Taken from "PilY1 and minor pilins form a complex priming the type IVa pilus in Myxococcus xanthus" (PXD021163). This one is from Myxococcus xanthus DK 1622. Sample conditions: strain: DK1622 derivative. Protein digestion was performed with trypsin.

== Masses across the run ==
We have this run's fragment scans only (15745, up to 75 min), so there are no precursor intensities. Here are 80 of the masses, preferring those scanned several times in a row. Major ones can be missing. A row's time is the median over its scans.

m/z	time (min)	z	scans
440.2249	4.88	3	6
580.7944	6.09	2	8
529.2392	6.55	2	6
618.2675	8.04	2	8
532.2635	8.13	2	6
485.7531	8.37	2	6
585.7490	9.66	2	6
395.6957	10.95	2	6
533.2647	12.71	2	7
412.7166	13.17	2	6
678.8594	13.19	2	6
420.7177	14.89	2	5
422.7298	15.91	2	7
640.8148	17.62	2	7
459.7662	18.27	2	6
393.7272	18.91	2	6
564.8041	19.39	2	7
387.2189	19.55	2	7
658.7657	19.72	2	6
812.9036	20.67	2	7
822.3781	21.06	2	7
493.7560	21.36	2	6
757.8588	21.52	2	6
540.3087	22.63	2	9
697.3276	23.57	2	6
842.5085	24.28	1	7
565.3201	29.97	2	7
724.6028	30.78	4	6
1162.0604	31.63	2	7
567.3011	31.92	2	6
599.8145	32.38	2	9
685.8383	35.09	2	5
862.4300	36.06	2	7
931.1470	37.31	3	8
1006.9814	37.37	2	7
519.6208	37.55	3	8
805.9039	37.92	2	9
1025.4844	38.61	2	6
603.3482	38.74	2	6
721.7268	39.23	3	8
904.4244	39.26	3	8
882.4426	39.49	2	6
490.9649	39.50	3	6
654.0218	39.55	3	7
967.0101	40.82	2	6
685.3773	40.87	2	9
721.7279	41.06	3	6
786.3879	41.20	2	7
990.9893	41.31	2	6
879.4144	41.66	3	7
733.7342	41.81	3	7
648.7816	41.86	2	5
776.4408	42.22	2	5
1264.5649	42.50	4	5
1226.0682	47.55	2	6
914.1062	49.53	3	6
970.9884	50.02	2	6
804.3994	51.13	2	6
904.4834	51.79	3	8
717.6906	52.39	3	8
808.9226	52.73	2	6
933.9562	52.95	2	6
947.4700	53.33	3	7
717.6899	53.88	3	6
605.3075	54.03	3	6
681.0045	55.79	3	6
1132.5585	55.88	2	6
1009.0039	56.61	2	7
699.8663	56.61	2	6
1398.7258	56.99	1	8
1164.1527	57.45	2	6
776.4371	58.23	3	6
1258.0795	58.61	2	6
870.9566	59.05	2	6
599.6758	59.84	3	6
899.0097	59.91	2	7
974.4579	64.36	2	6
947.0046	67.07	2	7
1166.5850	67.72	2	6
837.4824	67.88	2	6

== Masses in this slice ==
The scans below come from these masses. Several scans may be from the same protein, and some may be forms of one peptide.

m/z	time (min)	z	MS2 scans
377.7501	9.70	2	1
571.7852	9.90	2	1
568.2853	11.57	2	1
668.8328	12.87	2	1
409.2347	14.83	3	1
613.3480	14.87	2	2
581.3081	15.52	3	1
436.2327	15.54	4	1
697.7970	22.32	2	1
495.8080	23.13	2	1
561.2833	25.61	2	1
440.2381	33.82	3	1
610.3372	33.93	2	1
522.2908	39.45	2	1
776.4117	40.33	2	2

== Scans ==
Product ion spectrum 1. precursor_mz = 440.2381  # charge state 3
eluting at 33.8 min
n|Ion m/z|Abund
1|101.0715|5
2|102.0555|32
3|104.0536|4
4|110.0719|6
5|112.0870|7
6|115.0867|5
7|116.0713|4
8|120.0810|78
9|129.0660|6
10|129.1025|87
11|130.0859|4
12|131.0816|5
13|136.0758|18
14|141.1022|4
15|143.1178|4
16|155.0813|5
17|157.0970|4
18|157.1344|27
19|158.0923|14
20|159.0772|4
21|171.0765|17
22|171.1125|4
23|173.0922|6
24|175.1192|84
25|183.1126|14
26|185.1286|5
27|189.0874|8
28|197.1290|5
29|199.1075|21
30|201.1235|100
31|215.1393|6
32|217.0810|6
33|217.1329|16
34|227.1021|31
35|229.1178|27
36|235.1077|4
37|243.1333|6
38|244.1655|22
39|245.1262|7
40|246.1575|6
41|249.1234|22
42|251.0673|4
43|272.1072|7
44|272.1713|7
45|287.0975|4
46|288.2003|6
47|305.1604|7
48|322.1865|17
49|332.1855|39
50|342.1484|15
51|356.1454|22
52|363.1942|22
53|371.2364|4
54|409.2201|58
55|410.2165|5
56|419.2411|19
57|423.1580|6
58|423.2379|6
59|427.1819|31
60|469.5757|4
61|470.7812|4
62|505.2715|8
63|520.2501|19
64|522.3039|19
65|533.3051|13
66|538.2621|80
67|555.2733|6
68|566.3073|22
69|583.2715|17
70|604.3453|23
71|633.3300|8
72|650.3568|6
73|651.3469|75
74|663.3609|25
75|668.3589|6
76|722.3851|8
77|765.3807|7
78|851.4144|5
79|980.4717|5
Identified fragments:
y1 +R: 175.1192
y2 +F: 322.1865
y3 +S: 409.2201
y4 +E: 538.2621
y5 +L: 651.3469
y6 +A: 722.3851
y8 +EE: 980.4717
b6: 668.3589
y1-NH3: 158.0923
y2-NH3: 305.1604
y4-H2O: 520.2501
y5-H2O: 633.3300
b6-H2O: 650.3568
int. PEE: 356.1454
int. PEEA: 427.1819
immonium E: 102.0555
immonium R-NH3: 112.0870
immonium F: 120.0810
Suggested sequence: LKPEEALESFR (high, 98%)

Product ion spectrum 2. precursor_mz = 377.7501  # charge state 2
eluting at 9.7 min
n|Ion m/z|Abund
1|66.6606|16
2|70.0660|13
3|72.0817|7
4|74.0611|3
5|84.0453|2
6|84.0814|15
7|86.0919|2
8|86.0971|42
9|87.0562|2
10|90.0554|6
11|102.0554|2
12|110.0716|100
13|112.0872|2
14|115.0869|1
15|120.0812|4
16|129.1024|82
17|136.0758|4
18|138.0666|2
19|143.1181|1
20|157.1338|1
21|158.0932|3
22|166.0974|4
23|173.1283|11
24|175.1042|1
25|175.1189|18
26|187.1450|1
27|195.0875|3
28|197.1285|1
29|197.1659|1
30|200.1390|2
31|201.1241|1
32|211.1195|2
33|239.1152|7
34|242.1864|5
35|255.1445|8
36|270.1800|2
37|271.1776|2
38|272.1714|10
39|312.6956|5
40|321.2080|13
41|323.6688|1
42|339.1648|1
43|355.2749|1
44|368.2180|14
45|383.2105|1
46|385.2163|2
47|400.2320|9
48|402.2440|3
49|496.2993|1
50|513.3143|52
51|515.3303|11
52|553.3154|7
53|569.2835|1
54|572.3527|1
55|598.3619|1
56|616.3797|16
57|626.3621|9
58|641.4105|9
Identified fragments: nothing assigned
Suggested sequence: no reliable match

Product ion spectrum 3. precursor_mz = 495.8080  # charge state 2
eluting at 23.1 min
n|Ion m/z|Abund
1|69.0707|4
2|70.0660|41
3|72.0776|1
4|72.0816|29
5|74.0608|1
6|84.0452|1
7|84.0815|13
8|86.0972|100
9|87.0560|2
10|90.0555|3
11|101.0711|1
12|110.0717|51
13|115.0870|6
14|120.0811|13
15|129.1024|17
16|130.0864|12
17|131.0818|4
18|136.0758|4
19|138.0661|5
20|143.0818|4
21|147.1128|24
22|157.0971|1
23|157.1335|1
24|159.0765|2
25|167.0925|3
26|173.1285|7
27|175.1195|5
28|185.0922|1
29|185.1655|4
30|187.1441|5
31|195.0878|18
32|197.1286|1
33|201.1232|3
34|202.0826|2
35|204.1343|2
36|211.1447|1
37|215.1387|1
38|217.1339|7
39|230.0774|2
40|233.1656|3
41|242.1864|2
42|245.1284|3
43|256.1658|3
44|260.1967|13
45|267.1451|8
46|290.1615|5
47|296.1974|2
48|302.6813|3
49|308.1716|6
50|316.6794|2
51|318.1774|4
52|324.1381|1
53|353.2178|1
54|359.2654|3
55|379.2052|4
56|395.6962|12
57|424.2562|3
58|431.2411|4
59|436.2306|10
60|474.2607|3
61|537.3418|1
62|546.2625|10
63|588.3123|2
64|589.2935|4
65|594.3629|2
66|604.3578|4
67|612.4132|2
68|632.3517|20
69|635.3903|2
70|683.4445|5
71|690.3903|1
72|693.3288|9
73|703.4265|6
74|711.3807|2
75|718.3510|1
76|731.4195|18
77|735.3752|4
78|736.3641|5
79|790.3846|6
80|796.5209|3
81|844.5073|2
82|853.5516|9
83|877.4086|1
Identified fragments:
y1 +K: 147.1128
y2 +I: 260.1967
y3 +V: 359.2654
y6 +GPV: 612.4132
y7 +A: 683.4445
y9 +GL: 853.5516
b2 +HG: 195.0878
b3 +L: 308.1716
b4 +A: 379.2052
b5 +G: 436.2306
b6^2 +P: 267.1451
b7 +V: 632.3517
b7^2: 316.6794
b8 +V: 731.4195
b9 +I: 844.5073
y1-H2O: 129.1024
y1-NH3: 130.0864
y2-H2O: 242.1864
b3-H2O: 290.1615
a2: 167.0925
a7: 604.3578
a8: 703.4265
int. PV: 197.1286
int. PVV: 296.1974
int. GPVV: 353.2178
immonium P: 70.0660
immonium V: 72.0816
immonium K-NH3: 84.0815
immonium L/I: 86.0972
immonium H: 110.0717
Suggested sequence: HGLAGPVVIK (high, 99%)

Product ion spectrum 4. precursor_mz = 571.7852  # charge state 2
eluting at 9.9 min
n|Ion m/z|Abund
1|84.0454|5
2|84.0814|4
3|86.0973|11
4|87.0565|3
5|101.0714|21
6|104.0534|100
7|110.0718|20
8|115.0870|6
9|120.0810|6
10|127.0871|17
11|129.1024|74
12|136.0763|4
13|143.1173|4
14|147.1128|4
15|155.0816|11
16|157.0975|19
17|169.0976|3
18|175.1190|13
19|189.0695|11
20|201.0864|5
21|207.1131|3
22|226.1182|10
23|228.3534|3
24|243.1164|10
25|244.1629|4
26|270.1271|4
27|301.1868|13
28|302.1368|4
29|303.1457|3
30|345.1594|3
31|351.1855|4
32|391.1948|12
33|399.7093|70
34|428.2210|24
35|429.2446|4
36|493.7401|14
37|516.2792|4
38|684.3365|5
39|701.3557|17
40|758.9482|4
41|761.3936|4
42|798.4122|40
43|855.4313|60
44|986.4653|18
Identified fragments:
y1 +K: 147.1128
y2 +P: 244.1629
y3 +G: 301.1868
y4 +Q: 429.2446
y5 +S: 516.2792
y7 +QG: 701.3557
y7^2: 351.1855
y8 +P: 798.4122
y8^2: 399.7093
y9 +G: 855.4313
y9^2: 428.2210
y10 +M: 986.4653
y10^2: 493.7401
b2 +GV: 157.0975
b4 +MG: 345.1594
y7-NH3: 684.3365
y8-NH3^2: 391.1948
b3-H2O: 270.1271
a2: 129.1024
int. GP-CO: 127.0871
int. GP: 155.0816
int. MG: 189.0695
int. PQ: 226.1182
immonium Q-NH3: 84.0454
immonium K-NH3: 84.0814
immonium Q: 101.0714
immonium M: 104.0534
Suggested sequence: GVMGPQGSQGPK (high, 99%)

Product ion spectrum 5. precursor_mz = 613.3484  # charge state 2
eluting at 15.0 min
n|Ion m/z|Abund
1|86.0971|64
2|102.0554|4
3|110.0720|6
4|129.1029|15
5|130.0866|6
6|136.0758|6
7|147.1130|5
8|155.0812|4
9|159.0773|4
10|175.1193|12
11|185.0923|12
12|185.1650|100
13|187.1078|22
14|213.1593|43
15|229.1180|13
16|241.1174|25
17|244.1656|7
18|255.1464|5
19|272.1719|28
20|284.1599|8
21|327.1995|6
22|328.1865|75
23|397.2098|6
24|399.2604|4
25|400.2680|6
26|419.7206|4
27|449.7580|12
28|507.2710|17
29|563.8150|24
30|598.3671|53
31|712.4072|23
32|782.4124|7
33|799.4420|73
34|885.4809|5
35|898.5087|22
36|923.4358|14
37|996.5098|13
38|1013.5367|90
Identified fragments:
y1 +R: 175.1193
y2 +P: 272.1719
y3 +K: 400.2680
y5 +PT: 598.3671
y6 +N: 712.4072
y7 +S: 799.4420
y8 +V: 898.5087
y8^2: 449.7580
y9 +D: 1013.5367
y9^2: 507.2710
y10^2 +L: 563.8150
b2 +VL: 213.1593
b3 +D: 328.1865
y2-NH3: 255.1464
y7-NH3: 782.4124
y9-NH3: 996.5098
a2: 185.1650
int. VS: 187.1078
int. LD: 229.1180
int. PTK: 327.1995
immonium L/I: 86.0971
Suggested sequence: VLDVSNPTKPR (high, 99%)

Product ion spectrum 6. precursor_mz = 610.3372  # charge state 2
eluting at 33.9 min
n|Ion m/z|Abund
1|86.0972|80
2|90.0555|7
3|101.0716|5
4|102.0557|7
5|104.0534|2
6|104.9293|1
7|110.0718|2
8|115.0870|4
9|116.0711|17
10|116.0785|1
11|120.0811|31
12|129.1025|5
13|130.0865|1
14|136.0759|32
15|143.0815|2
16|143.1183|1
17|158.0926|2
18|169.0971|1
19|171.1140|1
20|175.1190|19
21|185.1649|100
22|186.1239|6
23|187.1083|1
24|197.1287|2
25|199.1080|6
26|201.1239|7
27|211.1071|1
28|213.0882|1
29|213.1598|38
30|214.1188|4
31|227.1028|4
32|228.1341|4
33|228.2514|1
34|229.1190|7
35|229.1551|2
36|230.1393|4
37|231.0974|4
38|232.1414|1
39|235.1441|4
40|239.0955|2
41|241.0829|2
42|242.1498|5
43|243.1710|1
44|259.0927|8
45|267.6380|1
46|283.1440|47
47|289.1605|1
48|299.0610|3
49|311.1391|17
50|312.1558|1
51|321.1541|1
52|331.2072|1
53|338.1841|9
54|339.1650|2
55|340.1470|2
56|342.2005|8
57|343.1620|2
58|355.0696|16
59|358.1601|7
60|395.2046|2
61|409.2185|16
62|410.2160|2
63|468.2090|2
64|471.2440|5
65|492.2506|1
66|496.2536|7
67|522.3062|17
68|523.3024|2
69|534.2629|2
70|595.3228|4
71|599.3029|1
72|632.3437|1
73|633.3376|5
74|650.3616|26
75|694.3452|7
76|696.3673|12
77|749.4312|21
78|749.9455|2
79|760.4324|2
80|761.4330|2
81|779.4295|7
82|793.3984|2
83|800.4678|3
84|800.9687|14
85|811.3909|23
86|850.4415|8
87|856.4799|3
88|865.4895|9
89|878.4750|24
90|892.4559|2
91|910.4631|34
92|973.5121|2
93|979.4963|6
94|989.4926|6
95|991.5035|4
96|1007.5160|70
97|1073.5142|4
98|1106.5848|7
Identified fragments:
y1 +R: 175.1190
y2 +Y: 338.1841
y3 +A: 409.2185
y4 +L: 522.3062
y5 +Q: 650.3616
y6 +V: 749.4312
y7 +E: 878.4750
y8 +E: 1007.5160
y9 +V: 1106.5848
b2 +LV: 213.1598
b3 +E: 342.2005
b4 +E: 471.2440
y1-NH3: 158.0926
y2-NH3: 321.1541
y5-NH3: 633.3376
a2: 185.1649
int. VE-CO: 201.1239
int. VE-H2O: 211.1071
int. VQ: 228.1341
int. VE: 229.1190
int. EE-CO: 231.0974
int. EE-H2O: 241.0829
int. QL: 242.1498
int. EE: 259.0927
int. VEE: 358.1601
immonium L/I: 86.0972
immonium Q: 101.0716
immonium E: 102.0557
immonium Y: 136.0759
Suggested sequence: LVEEVQLAYR (high, 99%)

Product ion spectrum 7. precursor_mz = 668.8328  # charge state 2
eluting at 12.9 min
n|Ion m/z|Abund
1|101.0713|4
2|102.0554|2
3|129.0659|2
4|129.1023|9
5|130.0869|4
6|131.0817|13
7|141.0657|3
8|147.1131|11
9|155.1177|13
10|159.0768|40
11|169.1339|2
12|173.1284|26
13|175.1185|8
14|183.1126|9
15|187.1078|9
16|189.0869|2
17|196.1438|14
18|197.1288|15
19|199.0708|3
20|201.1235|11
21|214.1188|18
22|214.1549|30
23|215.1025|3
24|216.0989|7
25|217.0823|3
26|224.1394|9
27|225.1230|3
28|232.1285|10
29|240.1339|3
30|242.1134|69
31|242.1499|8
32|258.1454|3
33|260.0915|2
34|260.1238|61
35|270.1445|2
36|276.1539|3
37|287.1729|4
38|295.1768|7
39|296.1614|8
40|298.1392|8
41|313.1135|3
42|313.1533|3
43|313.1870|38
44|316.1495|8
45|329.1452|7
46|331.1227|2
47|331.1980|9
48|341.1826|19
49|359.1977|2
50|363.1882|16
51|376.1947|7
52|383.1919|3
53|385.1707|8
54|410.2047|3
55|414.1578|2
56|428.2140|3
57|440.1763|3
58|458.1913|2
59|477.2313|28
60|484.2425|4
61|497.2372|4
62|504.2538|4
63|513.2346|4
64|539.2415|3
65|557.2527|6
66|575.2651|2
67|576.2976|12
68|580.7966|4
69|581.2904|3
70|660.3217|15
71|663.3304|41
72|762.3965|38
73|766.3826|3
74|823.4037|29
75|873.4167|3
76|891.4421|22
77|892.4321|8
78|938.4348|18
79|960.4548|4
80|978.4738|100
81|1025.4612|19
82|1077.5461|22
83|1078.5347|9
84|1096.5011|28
Identified fragments:
y1 +K: 147.1131
y2 +E: 276.1539
y3 +S: 363.1882
y4 +N: 477.2313
y5 +V: 576.2976
y6 +S: 663.3304
y7 +V: 762.3965
y8 +E: 891.4421
y9 +S: 978.4738
y10 +V: 1077.5461
b2 +TG: 159.0768
b3 +T: 260.1238
b4 +V: 359.1977
b6 +SE: 575.2651
y1-H2O: 129.1023
y1-NH3: 130.0869
y2-H2O: 258.1454
y9-H2O: 960.4548
y11-H2O^2: 580.7966
y11-NH3^2: 581.2904
b2-H2O: 141.0657
b3-H2O: 242.1134
b4-H2O: 341.1826
b5-H2O: 428.2140
b6-H2O: 557.2527
a2: 131.0817
a3: 232.1285
a4: 331.1980
p-NH3^2: 660.3217
int. TV-CO: 173.1284
int. TV-H2O: 183.1126
int. VS: 187.1078
int. SE-CO: 189.0869
int. SE-H2O: 199.0708
int. TV: 201.1235
int. VN: 214.1188
int. SE: 217.0823
int. VSE-H2O: 298.1392
int. NSE-H2O: 313.1135
int. VSE: 316.1495
int. NSE: 331.1227
immonium E: 102.0554
Suggested sequence: TGTVSEVSVNSEK (high, 99%)
Likely also present: QLASDGVYQSNR [z=2] - y1 175.1185, b2 242.1499, b3 313.1870, y3 376.1947, y4 504.2538, y6 766.3826, y7 823.4037, y8 938.4348, y9 1025.4612, y10 1096.5011

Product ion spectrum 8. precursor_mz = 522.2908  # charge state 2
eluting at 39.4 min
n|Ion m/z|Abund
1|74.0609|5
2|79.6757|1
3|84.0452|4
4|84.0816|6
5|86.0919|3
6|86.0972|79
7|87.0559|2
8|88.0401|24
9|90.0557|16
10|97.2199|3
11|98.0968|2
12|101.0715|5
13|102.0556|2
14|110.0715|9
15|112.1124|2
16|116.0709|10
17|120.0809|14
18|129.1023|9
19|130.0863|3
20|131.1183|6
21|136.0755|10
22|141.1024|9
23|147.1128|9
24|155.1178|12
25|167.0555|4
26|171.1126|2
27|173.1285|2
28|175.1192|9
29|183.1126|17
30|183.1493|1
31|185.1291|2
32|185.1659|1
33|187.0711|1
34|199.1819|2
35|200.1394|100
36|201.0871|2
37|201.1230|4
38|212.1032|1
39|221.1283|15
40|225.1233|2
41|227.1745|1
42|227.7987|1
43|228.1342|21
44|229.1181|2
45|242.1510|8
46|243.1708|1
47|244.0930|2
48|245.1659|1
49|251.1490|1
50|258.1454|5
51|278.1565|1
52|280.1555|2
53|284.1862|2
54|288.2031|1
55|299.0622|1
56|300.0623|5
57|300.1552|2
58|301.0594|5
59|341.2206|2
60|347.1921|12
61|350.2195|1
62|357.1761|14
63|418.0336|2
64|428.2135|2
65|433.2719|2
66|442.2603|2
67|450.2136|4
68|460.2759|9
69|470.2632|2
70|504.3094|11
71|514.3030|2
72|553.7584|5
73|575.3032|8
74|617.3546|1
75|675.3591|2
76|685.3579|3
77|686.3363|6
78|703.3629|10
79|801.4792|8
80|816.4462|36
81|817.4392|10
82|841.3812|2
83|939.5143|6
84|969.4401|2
Identified fragments:
y1 +K: 147.1128
y3 +AE: 347.1921
y4 +I: 460.2759
y5 +D: 575.3032
y6 +Q: 703.3629
y7 +L: 816.4462
b2 +NI: 228.1342
b3 +L: 341.2206
y1-H2O: 129.1023
y1-NH3: 130.0863
y2-H2O: 258.1454
y6-H2O: 685.3579
y6-NH3: 686.3363
a1: 87.0559
a2: 200.1394
int. IA: 185.1291
int. IL-CO: 199.1819
int. AE: 201.0871
int. DI-CO: 201.1230
int. IL: 227.1745
int. DI: 229.1181
int. LQ: 242.1510
int. QD: 244.0930
int. DIA: 300.1552
int. LQD: 357.1761
int. QDIA: 428.2135
int. ILQD: 470.2632
immonium E-H2O: 84.0452
immonium K-NH3: 84.0816
immonium L/I: 86.0972
immonium D: 88.0401
immonium Q: 101.0715
immonium E: 102.0556
Suggested sequence: NILQDIAEK (high, 99%)

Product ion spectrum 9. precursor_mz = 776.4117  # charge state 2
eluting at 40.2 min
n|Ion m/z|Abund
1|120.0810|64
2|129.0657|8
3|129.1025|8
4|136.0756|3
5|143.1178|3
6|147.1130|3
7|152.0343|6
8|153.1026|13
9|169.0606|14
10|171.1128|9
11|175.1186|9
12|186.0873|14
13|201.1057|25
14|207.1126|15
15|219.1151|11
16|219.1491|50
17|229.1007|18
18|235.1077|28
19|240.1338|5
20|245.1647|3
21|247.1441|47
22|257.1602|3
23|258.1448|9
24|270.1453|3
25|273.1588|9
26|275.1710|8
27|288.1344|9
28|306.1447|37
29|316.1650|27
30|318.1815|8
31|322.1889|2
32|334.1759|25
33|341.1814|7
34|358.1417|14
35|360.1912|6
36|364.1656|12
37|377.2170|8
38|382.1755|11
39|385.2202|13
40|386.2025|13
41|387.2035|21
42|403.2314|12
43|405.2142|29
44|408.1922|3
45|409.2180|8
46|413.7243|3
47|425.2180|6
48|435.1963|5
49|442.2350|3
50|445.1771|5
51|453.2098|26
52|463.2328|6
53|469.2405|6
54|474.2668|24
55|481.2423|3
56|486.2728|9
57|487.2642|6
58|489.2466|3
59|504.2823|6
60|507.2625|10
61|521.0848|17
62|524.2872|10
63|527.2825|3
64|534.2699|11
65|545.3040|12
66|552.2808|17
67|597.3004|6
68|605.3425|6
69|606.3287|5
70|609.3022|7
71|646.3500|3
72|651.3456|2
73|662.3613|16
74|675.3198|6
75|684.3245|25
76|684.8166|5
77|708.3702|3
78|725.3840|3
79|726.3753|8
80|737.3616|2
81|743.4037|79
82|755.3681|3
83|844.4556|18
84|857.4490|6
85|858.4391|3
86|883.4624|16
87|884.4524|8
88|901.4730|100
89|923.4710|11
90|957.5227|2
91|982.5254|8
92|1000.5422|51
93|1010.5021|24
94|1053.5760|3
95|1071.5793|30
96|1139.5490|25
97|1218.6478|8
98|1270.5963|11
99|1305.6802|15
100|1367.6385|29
Identified fragments:
y1 +K: 147.1130
y2 +Q: 275.1710
y3 +Q: 403.2314
y4 +A: 474.2668
y5 +A: 545.3040
y6 +T: 646.3500
y7 +P: 743.4037
y8 +T: 844.4556
y9 +G: 901.4730
y10 +V: 1000.5422
y11 +A: 1071.5793
y12 +F: 1218.6478
y13 +S: 1305.6802
b2 +VF: 247.1441
b3 +S: 334.1759
b4 +F: 481.2423
b5 +A: 552.2808
b6 +V: 651.3456
b7 +G: 708.3702
y1-H2O: 129.1025
y2-H2O: 257.1602
y2-NH3: 258.1448
y3-H2O: 385.2202
y3-NH3: 386.2025
y7-NH3: 726.3753
y8-H2O^2: 413.7243
y9-H2O: 883.4624
y9-NH3: 884.4524
y9-H2O^2: 442.2350
y10-H2O: 982.5254
y11-H2O: 1053.5760
y11-H2O^2: 527.2825
b3-H2O: 316.1650
b4-H2O: 463.2328
b5-H2O: 534.2699
a2: 219.1491
a5: 524.2872
int. AV-CO: 143.1178
int. AV: 171.1128
int. FS-CO: 207.1126
int. FS: 235.1077
int. PTA: 270.1453
int. SFA-H2O: 288.1344
int. SFA: 306.1447
int. FAV: 318.1815
int. PTAA: 341.1814
int. FSF-H2O: 364.1656
int. FSF: 382.1755
int. SFAV: 405.2142
int. FSFA: 453.2098
int. PTAAQ: 469.2405
int. PTAAQQ: 597.3004
immonium F: 120.0810
Suggested sequence: VFSFAVGTPTAAQQK (high, 99%)
Likely also present: GQPMESFNGPVSFR [z=2] - y1 175.1186, b2 186.0873, y2 322.1889, y3 409.2180, y5 605.3425, y6 662.3613, y8 923.4710, y9 1010.5021, y10 1139.5490, y11 1270.5963, y12 1367.6385

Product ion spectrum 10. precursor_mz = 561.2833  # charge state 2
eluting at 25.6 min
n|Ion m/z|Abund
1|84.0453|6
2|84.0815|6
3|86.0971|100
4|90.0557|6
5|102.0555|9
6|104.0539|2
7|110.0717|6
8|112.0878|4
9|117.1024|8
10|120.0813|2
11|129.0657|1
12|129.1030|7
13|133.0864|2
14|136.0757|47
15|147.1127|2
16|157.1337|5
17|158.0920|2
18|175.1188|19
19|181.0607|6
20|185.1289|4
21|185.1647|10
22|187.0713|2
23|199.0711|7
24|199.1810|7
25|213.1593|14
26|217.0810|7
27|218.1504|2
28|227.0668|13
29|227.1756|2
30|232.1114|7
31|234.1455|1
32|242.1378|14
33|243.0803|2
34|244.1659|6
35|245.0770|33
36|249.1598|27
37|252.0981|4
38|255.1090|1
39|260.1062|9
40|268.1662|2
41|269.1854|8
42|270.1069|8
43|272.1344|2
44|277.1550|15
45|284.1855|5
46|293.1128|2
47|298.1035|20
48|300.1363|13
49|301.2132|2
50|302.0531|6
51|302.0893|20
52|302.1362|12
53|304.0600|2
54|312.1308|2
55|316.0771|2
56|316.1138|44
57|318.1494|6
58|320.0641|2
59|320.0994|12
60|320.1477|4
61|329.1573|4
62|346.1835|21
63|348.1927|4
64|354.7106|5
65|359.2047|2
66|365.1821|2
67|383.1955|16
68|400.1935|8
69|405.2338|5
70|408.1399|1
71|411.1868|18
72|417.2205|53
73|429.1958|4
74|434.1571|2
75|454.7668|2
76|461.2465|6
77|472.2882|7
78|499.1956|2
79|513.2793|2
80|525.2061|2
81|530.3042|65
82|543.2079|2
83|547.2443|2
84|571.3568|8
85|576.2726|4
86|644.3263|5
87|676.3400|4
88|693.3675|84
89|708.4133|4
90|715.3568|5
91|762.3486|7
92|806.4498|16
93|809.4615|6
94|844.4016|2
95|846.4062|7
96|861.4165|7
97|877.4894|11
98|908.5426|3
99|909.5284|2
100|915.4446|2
Identified fragments:
y1 +R: 175.1188
y3 +GN: 346.1835
y4 +A: 417.2205
y5 +I: 530.3042
y6 +Y: 693.3675
y7 +L: 806.4498
y8 +A: 877.4894
b2 +ED: 245.0770
b3 +A: 316.1138
b4 +L: 429.1958
y1-NH3: 158.0920
y2-NH3: 272.1344
y3-NH3: 329.1573
y4-NH3: 400.1935
y5-NH3: 513.2793
y6-NH3: 676.3400
b2-H2O: 227.0668
b3-H2O: 298.1035
b4-H2O: 411.1868
a1: 102.0555
a2: 217.0810
int. AG: 129.0657
int. AL-CO: 157.1337
int. AL: 185.1289
int. DA: 187.0713
int. LY-CO: 249.1598
int. LY: 277.1550
int. ALY: 348.1927
immonium E-H2O: 84.0453
immonium L/I: 86.0971
immonium R-NH3: 112.0878
immonium Y: 136.0757
Suggested sequence: EDALYIAGNR (high, 99%)

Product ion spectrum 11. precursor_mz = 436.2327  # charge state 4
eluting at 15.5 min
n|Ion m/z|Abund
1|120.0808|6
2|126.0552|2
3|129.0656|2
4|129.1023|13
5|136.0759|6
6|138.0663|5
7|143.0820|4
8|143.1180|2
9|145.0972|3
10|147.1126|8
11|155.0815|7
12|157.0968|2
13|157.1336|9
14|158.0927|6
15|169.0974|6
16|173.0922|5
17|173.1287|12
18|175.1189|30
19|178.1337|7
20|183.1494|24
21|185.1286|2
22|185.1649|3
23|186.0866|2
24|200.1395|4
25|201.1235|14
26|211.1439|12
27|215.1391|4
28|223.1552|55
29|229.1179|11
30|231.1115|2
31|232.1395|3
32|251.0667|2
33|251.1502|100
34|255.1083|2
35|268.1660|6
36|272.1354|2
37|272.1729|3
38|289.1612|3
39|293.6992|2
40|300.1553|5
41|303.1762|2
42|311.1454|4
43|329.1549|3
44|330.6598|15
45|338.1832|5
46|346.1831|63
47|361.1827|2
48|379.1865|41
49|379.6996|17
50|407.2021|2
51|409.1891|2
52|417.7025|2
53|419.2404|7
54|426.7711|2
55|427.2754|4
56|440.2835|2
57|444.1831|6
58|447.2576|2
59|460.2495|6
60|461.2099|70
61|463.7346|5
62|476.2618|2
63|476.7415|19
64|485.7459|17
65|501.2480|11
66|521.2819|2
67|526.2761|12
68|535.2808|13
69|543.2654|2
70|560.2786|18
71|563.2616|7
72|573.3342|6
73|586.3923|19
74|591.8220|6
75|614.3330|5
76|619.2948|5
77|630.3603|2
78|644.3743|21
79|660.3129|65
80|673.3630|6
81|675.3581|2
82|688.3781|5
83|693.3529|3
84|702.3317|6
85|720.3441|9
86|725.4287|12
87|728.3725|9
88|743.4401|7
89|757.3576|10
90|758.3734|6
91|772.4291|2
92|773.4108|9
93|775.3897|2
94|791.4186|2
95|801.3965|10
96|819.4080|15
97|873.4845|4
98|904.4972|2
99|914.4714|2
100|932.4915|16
Identified fragments:
y1 +R: 175.1189
y2 +N: 289.1612
y3 +G: 346.1831
y4 +D: 461.2099
y4^2: 231.1115
y5 +V: 560.2786
y6 +L: 673.3630
y7 +V: 772.4291
y8 +T: 873.4845
b2 +HL: 251.1502
b4 +PA: 419.2404
b5 +G: 476.2618
b10^2: 485.7459
b11^2 +V: 535.2808
b12^2 +L: 591.8220
y1-NH3: 158.0927
y2-NH3: 272.1354
y3-NH3: 329.1549
y4-NH3: 444.1831
b10-H2O^2: 476.7415
b11-H2O^2: 526.2761
b16-H2O^2: 775.3897
a2: 223.1552
int. AG: 129.0656
int. PA: 169.0974
int. TV-CO: 173.1287
int. LP-CO: 183.1494
int. GQ: 186.0866
int. TV: 201.1235
int. LP: 211.1439
int. HTV: 338.1832
Suggested sequence: HLPAGQGAHTVLVDGNR (high, 99%)

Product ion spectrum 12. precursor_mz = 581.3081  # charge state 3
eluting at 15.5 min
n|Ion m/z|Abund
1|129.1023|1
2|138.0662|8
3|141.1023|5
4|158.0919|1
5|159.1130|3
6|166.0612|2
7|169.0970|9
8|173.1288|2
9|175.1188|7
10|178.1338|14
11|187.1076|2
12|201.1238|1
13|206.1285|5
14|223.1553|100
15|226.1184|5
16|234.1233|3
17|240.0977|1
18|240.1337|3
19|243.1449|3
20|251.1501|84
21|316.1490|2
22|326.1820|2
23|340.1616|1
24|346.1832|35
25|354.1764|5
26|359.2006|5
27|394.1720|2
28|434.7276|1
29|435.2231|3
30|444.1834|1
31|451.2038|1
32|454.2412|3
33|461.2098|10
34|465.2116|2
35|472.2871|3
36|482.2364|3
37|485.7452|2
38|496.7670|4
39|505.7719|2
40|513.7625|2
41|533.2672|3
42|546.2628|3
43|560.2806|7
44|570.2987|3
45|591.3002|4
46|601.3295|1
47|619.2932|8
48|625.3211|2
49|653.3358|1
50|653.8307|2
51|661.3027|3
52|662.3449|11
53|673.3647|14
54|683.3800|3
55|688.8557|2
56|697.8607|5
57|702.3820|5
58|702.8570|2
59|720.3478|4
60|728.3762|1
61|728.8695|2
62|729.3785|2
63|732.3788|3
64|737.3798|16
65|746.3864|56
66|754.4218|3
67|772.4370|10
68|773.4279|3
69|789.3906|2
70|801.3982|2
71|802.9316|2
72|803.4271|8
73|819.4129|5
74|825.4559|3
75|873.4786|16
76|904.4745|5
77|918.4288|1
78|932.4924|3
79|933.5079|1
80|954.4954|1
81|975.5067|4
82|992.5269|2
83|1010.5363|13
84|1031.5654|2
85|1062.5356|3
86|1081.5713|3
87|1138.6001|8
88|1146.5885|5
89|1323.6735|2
Same neutral mass as scan 11, in a different charge state and at about the same time. Shared peaks include that scan's b10^2, y1, y3, y4, y5, y6, y7 and y8.
Identified fragments:
y1 +R: 175.1188
y3 +GN: 346.1832
y4 +D: 461.2098
y5 +V: 560.2806
y6 +L: 673.3647
y7 +V: 772.4370
y8 +T: 873.4786
y9 +H: 1010.5363
y9^2: 505.7719
y10 +A: 1081.5713
y11 +G: 1138.6001
y13 +GQ: 1323.6735
y13^2: 662.3449
y14^2 +A: 697.8607
y15^2 +P: 746.3864
y16^2 +L: 802.9316
b2 +HL: 251.1501
b8: 732.3788
b9^2 +H: 435.2231
b10^2 +T: 485.7452
y1-NH3: 158.0919
y4-NH3: 444.1834
y7-H2O: 754.4218
y9-H2O: 992.5269
y9-H2O^2: 496.7670
y12-NH3^2: 625.3211
y13-H2O^2: 653.3358
y13-NH3^2: 653.8307
y14-H2O^2: 688.8557
y15-H2O^2: 737.3798
a2: 223.1553
int. PA-CO: 141.1023
int. PA: 169.0970
int. TV-CO: 173.1288
int. TV: 201.1238
int. PAG: 226.1184
int. PAGQ: 354.1764
int. PAGQGA: 482.2364
Suggested sequence: HLPAGQGAHTVLVDGNR (high, 99%)
Likely also present: RNEVALAAEQQSEAAR [z=3] - y5 533.2672, b5 570.2987, b6 683.3800, b8 825.4559, y8 918.4288, b9 954.4954

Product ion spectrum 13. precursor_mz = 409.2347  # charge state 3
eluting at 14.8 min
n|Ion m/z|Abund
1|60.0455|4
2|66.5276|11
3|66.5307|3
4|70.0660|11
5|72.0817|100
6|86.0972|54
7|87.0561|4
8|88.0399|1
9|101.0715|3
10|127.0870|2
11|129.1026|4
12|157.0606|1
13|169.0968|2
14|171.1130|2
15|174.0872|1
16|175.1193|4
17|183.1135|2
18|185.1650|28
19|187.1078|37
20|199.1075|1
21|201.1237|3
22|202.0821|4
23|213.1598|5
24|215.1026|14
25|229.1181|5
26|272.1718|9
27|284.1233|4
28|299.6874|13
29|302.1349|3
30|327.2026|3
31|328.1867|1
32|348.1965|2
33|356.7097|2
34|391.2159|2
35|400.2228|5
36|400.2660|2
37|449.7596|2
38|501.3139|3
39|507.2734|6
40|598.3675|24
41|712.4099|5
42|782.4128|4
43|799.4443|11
Same neutral mass as scan 5, in a different charge state and at about the same time. Recurring here: that scan's y1, y2, y3, y5, y6, y7, y8^2 and y9^2.
Identified fragments:
y1 +R: 175.1193
y2 +P: 272.1718
y3 +K: 400.2660
y4 +T: 501.3139
y5 +P: 598.3675
y5^2: 299.6874
y6 +N: 712.4099
y6^2: 356.7097
y7 +S: 799.4443
y7^2: 400.2228
y8^2 +V: 449.7596
y9^2 +D: 507.2734
b2 +VL: 213.1598
b3 +D: 328.1867
y6-NH3^2: 348.1965
y7-NH3: 782.4128
y7-H2O^2: 391.2159
a2: 185.1650
int. VS-H2O: 169.0968
int. PT-CO: 171.1130
int. SN-CO: 174.0872
int. VS: 187.1078
int. PT: 199.1075
int. LD-CO: 201.1237
int. SN: 202.0821
int. DV: 215.1026
int. LD: 229.1181
int. DVS-H2O: 284.1233
int. DVS: 302.1349
int. PTK: 327.2026
immonium S: 60.0455
immonium P: 70.0660
immonium V: 72.0817
immonium L/I: 86.0972
immonium N: 87.0561
immonium D: 88.0399
Suggested sequence: VLDVSNPTKPR (high, 99%)

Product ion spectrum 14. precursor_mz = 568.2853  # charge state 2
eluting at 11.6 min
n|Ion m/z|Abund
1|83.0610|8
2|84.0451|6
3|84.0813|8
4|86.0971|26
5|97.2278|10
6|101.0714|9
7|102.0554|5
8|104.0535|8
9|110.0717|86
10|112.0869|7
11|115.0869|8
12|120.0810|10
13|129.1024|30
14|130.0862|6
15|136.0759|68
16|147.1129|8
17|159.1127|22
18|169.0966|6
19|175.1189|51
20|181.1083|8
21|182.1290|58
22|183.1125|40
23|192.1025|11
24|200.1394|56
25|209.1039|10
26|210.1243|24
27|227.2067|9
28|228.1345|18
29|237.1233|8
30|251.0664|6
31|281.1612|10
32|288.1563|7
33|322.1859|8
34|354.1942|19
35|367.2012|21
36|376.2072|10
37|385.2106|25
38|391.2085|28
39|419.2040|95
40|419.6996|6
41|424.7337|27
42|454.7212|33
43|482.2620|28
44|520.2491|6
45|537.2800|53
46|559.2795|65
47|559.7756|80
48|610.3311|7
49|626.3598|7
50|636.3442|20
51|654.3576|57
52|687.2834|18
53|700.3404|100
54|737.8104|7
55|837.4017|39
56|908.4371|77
Identified fragments:
y1 +R: 175.1189
y2 +F: 322.1859
y4 +NT: 537.2800
y5 +Y: 700.3404
y6 +H: 837.4017
y6^2: 419.2040
y7 +A: 908.4371
y7^2: 454.7212
b2 +QV: 228.1345
y4-NH3: 520.2491
b2-H2O: 210.1243
b3-H2O: 281.1612
a1: 101.0714
a2: 200.1394
p-H2O^2: 559.2795
p-NH3^2: 559.7756
int. AH-CO: 181.1083
int. AH: 209.1039
immonium Q-NH3: 84.0451
immonium H: 110.0717
immonium R-NH3: 112.0869
immonium F: 120.0810
immonium Y: 136.0759
Suggested sequence: QVAHYNTFR (high, 99%)

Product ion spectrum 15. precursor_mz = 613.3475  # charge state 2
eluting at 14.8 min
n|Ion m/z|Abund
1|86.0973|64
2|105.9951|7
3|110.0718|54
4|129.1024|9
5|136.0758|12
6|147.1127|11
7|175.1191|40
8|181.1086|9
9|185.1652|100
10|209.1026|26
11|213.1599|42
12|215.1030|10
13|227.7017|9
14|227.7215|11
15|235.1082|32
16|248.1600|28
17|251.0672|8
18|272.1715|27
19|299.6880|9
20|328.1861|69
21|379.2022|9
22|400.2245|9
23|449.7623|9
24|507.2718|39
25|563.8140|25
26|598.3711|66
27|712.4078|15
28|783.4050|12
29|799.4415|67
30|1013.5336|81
The same precursor as scan 5 and at about the same time. The peaks in common include that scan's y2, y5, y6, y7, y8^2, y9, y9^2 and y10^2.
Identified fragments:
y1 +R: 175.1191
y2 +P: 272.1715
y5 +PTK: 598.3711
y5^2: 299.6880
y6 +N: 712.4078
y7 +S: 799.4415
y7^2: 400.2245
y8^2 +V: 449.7623
y9 +D: 1013.5336
y9^2: 507.2718
y10^2 +L: 563.8140
b2 +VL: 213.1599
b3 +D: 328.1861
a2: 185.1652
int. DV: 215.1030
immonium L/I: 86.0973
Suggested sequence: VLDVSNPTKPR (high, 99%)

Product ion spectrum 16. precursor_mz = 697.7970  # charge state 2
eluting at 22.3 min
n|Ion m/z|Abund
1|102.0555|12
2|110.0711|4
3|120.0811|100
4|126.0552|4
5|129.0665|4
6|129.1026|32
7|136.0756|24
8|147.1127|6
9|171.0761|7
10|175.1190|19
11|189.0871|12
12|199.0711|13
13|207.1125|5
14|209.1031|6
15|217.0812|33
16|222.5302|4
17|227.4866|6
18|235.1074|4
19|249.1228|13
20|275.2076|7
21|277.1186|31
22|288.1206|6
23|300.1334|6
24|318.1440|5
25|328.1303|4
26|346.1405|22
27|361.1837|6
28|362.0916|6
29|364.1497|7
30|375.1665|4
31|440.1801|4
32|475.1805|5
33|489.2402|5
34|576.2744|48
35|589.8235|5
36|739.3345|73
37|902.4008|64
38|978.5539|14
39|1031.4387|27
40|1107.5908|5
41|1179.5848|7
Identified fragments:
y1 +R: 175.1190
y3 +GE: 361.1837
y4 +Q: 489.2402
y5 +S: 576.2744
y6 +Y: 739.3345
y7 +Y: 902.4008
y8 +E: 1031.4387
b2 +ES: 217.0812
b3 +F: 364.1497
b2-H2O: 199.0711
b3-H2O: 346.1405
b4-H2O: 475.1805
a1: 102.0555
a2: 189.0871
int. SF-CO: 207.1125
int. SF: 235.1074
int. FE-CO: 249.1228
int. FE: 277.1186
int. FEY: 440.1801
immonium F: 120.0811
immonium Y: 136.0756
Suggested sequence: ESFEYYSQGER (high, 99%)

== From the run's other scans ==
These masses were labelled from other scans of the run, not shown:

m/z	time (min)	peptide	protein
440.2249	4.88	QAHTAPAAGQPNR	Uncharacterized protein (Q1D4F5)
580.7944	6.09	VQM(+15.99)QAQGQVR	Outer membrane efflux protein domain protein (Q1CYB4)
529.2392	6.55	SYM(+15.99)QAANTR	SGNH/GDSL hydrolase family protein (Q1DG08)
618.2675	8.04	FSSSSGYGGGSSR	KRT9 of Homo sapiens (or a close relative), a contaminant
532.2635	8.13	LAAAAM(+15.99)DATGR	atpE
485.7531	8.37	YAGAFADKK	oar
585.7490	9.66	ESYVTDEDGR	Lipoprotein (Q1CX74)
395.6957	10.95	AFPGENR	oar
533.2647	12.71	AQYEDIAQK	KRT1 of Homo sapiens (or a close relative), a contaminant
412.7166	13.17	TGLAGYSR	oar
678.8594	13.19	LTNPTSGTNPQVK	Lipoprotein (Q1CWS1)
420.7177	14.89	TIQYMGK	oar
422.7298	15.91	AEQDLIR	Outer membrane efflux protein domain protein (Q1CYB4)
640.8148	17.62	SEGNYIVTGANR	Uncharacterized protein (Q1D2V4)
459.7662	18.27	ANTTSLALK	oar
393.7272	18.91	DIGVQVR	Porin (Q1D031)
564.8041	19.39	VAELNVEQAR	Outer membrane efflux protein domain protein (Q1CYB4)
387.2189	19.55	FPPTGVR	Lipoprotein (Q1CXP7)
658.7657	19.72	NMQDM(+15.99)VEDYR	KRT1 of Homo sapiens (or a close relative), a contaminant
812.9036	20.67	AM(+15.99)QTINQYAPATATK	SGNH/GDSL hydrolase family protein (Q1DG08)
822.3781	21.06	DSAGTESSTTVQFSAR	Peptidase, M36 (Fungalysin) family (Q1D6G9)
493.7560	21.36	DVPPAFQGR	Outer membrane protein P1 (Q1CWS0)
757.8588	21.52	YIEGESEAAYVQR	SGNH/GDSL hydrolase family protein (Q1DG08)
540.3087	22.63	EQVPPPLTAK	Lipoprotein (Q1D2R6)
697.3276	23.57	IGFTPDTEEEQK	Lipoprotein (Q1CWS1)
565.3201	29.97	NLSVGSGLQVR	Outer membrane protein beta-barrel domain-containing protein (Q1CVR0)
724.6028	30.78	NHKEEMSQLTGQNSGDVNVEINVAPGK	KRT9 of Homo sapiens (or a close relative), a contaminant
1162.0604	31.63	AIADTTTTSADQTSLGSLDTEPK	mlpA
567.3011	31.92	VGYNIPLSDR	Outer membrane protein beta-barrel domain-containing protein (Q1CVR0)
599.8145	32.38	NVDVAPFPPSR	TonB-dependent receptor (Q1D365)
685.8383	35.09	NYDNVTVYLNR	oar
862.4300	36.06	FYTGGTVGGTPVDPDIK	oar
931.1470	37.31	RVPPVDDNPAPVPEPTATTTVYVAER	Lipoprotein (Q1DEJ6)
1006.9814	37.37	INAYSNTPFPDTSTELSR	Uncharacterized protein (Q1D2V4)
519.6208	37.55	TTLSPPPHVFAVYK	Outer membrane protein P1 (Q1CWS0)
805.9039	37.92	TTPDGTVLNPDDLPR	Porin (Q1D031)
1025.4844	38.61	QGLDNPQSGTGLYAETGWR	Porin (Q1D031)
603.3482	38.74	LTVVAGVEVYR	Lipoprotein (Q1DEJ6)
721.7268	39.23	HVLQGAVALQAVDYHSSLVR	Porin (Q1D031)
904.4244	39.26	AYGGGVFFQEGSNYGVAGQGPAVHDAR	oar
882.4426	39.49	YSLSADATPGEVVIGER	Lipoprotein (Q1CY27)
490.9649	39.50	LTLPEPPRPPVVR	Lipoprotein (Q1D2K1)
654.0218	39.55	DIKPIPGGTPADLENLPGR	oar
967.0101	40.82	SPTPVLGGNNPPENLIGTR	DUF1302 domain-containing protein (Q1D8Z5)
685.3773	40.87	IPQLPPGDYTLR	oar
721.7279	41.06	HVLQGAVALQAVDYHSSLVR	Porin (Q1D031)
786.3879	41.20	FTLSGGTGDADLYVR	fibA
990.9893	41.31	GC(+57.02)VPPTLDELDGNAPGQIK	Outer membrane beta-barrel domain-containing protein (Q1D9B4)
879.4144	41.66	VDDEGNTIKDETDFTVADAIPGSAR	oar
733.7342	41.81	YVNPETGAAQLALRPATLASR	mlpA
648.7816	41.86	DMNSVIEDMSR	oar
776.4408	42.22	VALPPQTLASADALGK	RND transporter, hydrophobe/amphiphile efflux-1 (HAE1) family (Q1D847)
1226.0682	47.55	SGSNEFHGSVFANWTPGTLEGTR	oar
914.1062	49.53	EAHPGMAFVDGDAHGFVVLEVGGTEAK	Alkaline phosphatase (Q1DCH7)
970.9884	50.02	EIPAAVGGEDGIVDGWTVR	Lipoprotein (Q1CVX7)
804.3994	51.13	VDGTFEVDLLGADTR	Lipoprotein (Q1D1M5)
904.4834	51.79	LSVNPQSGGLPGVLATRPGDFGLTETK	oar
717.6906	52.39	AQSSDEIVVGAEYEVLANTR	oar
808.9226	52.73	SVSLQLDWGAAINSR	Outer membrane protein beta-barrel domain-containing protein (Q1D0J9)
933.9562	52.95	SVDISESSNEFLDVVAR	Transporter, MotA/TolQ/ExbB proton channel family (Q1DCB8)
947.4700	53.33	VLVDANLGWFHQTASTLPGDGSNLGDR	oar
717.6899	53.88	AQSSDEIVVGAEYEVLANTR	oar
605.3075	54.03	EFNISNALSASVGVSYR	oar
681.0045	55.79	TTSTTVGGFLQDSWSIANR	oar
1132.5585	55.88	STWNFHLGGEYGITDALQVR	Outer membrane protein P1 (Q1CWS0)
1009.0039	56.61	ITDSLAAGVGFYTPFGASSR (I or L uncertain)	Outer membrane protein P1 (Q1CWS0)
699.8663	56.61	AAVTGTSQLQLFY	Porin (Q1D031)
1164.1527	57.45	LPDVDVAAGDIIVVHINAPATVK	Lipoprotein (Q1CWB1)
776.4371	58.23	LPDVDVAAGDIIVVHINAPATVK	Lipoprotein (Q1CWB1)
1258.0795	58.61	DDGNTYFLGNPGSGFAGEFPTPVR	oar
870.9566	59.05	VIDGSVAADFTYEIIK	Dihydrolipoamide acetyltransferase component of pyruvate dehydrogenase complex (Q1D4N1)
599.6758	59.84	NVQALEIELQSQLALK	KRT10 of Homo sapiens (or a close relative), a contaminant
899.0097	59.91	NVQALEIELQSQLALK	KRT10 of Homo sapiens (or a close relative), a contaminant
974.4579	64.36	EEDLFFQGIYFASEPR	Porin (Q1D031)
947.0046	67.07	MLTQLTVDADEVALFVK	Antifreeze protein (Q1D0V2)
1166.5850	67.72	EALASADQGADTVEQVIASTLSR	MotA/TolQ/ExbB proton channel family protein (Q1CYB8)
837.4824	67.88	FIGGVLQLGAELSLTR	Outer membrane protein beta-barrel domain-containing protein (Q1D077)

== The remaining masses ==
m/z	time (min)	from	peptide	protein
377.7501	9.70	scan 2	unknown	-
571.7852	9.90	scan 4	GVMGPQGSQGPK	Collagen triple helix repeat protein (Q1D1M7)
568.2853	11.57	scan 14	QVAHYNTFR	Lipoprotein (Q1D1M8)
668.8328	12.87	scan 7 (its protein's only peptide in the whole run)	TGTVSEVSVNSEK	GTPase (Q1D0B6) (rests on one peptide)
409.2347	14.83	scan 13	VLDVSNPTKPR	Lipoprotein (Q1D1M8)
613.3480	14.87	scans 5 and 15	VLDVSNPTKPR	Lipoprotein (Q1D1M8)
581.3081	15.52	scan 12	HLPAGQGAHTVLVDGNR	Lipoprotein (Q1D1M8)
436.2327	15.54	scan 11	HLPAGQGAHTVLVDGNR	Lipoprotein (Q1D1M8)
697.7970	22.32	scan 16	ESFEYYSQGER	FHA domain/tetratricopeptide repeat protein (Q1D7R2)
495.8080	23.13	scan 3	HGLAGPVVIK	Serine/threonine kinase family protein (Q1D479)
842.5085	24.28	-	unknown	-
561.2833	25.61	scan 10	EDALYIAGNR	Lipoprotein (Q1D1M8)
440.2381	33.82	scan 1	LKPEEALESFR	FHA domain/tetratricopeptide repeat protein (Q1D7R2)
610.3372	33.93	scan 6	LVEEVQLAYR	Serine/threonine kinase family protein (Q1D479)
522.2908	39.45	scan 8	NILQDIAEK	FHA domain/tetratricopeptide repeat protein (Q1D7R2)
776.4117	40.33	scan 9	VFSFAVGTPTAAQQK	Lipoprotein (Q1DA26)
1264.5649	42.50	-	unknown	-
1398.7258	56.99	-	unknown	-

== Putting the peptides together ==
- Scans 1, 8 and 16: 3 peptides of FHA domain/tetratricopeptide repeat protein (MXAN_3108, Q1D7R2). These scans cover residues 392-402, 407-417 and 650-658 of its 743 residues.
- Scans 3 and 6: 2 peptides of Serine/threonine kinase family protein (MXAN_4371, Q1D479). These scans cover residues 57-66 and 80-89 of its 389 residues.
- Scans 5, 10, 11, 12, 13, 14 and 15: 4 peptides of Lipoprotein (MXAN_5293, Q1D1M8). These scans cover residues 305-314, 333-349 and 502-521 of its 561 residues.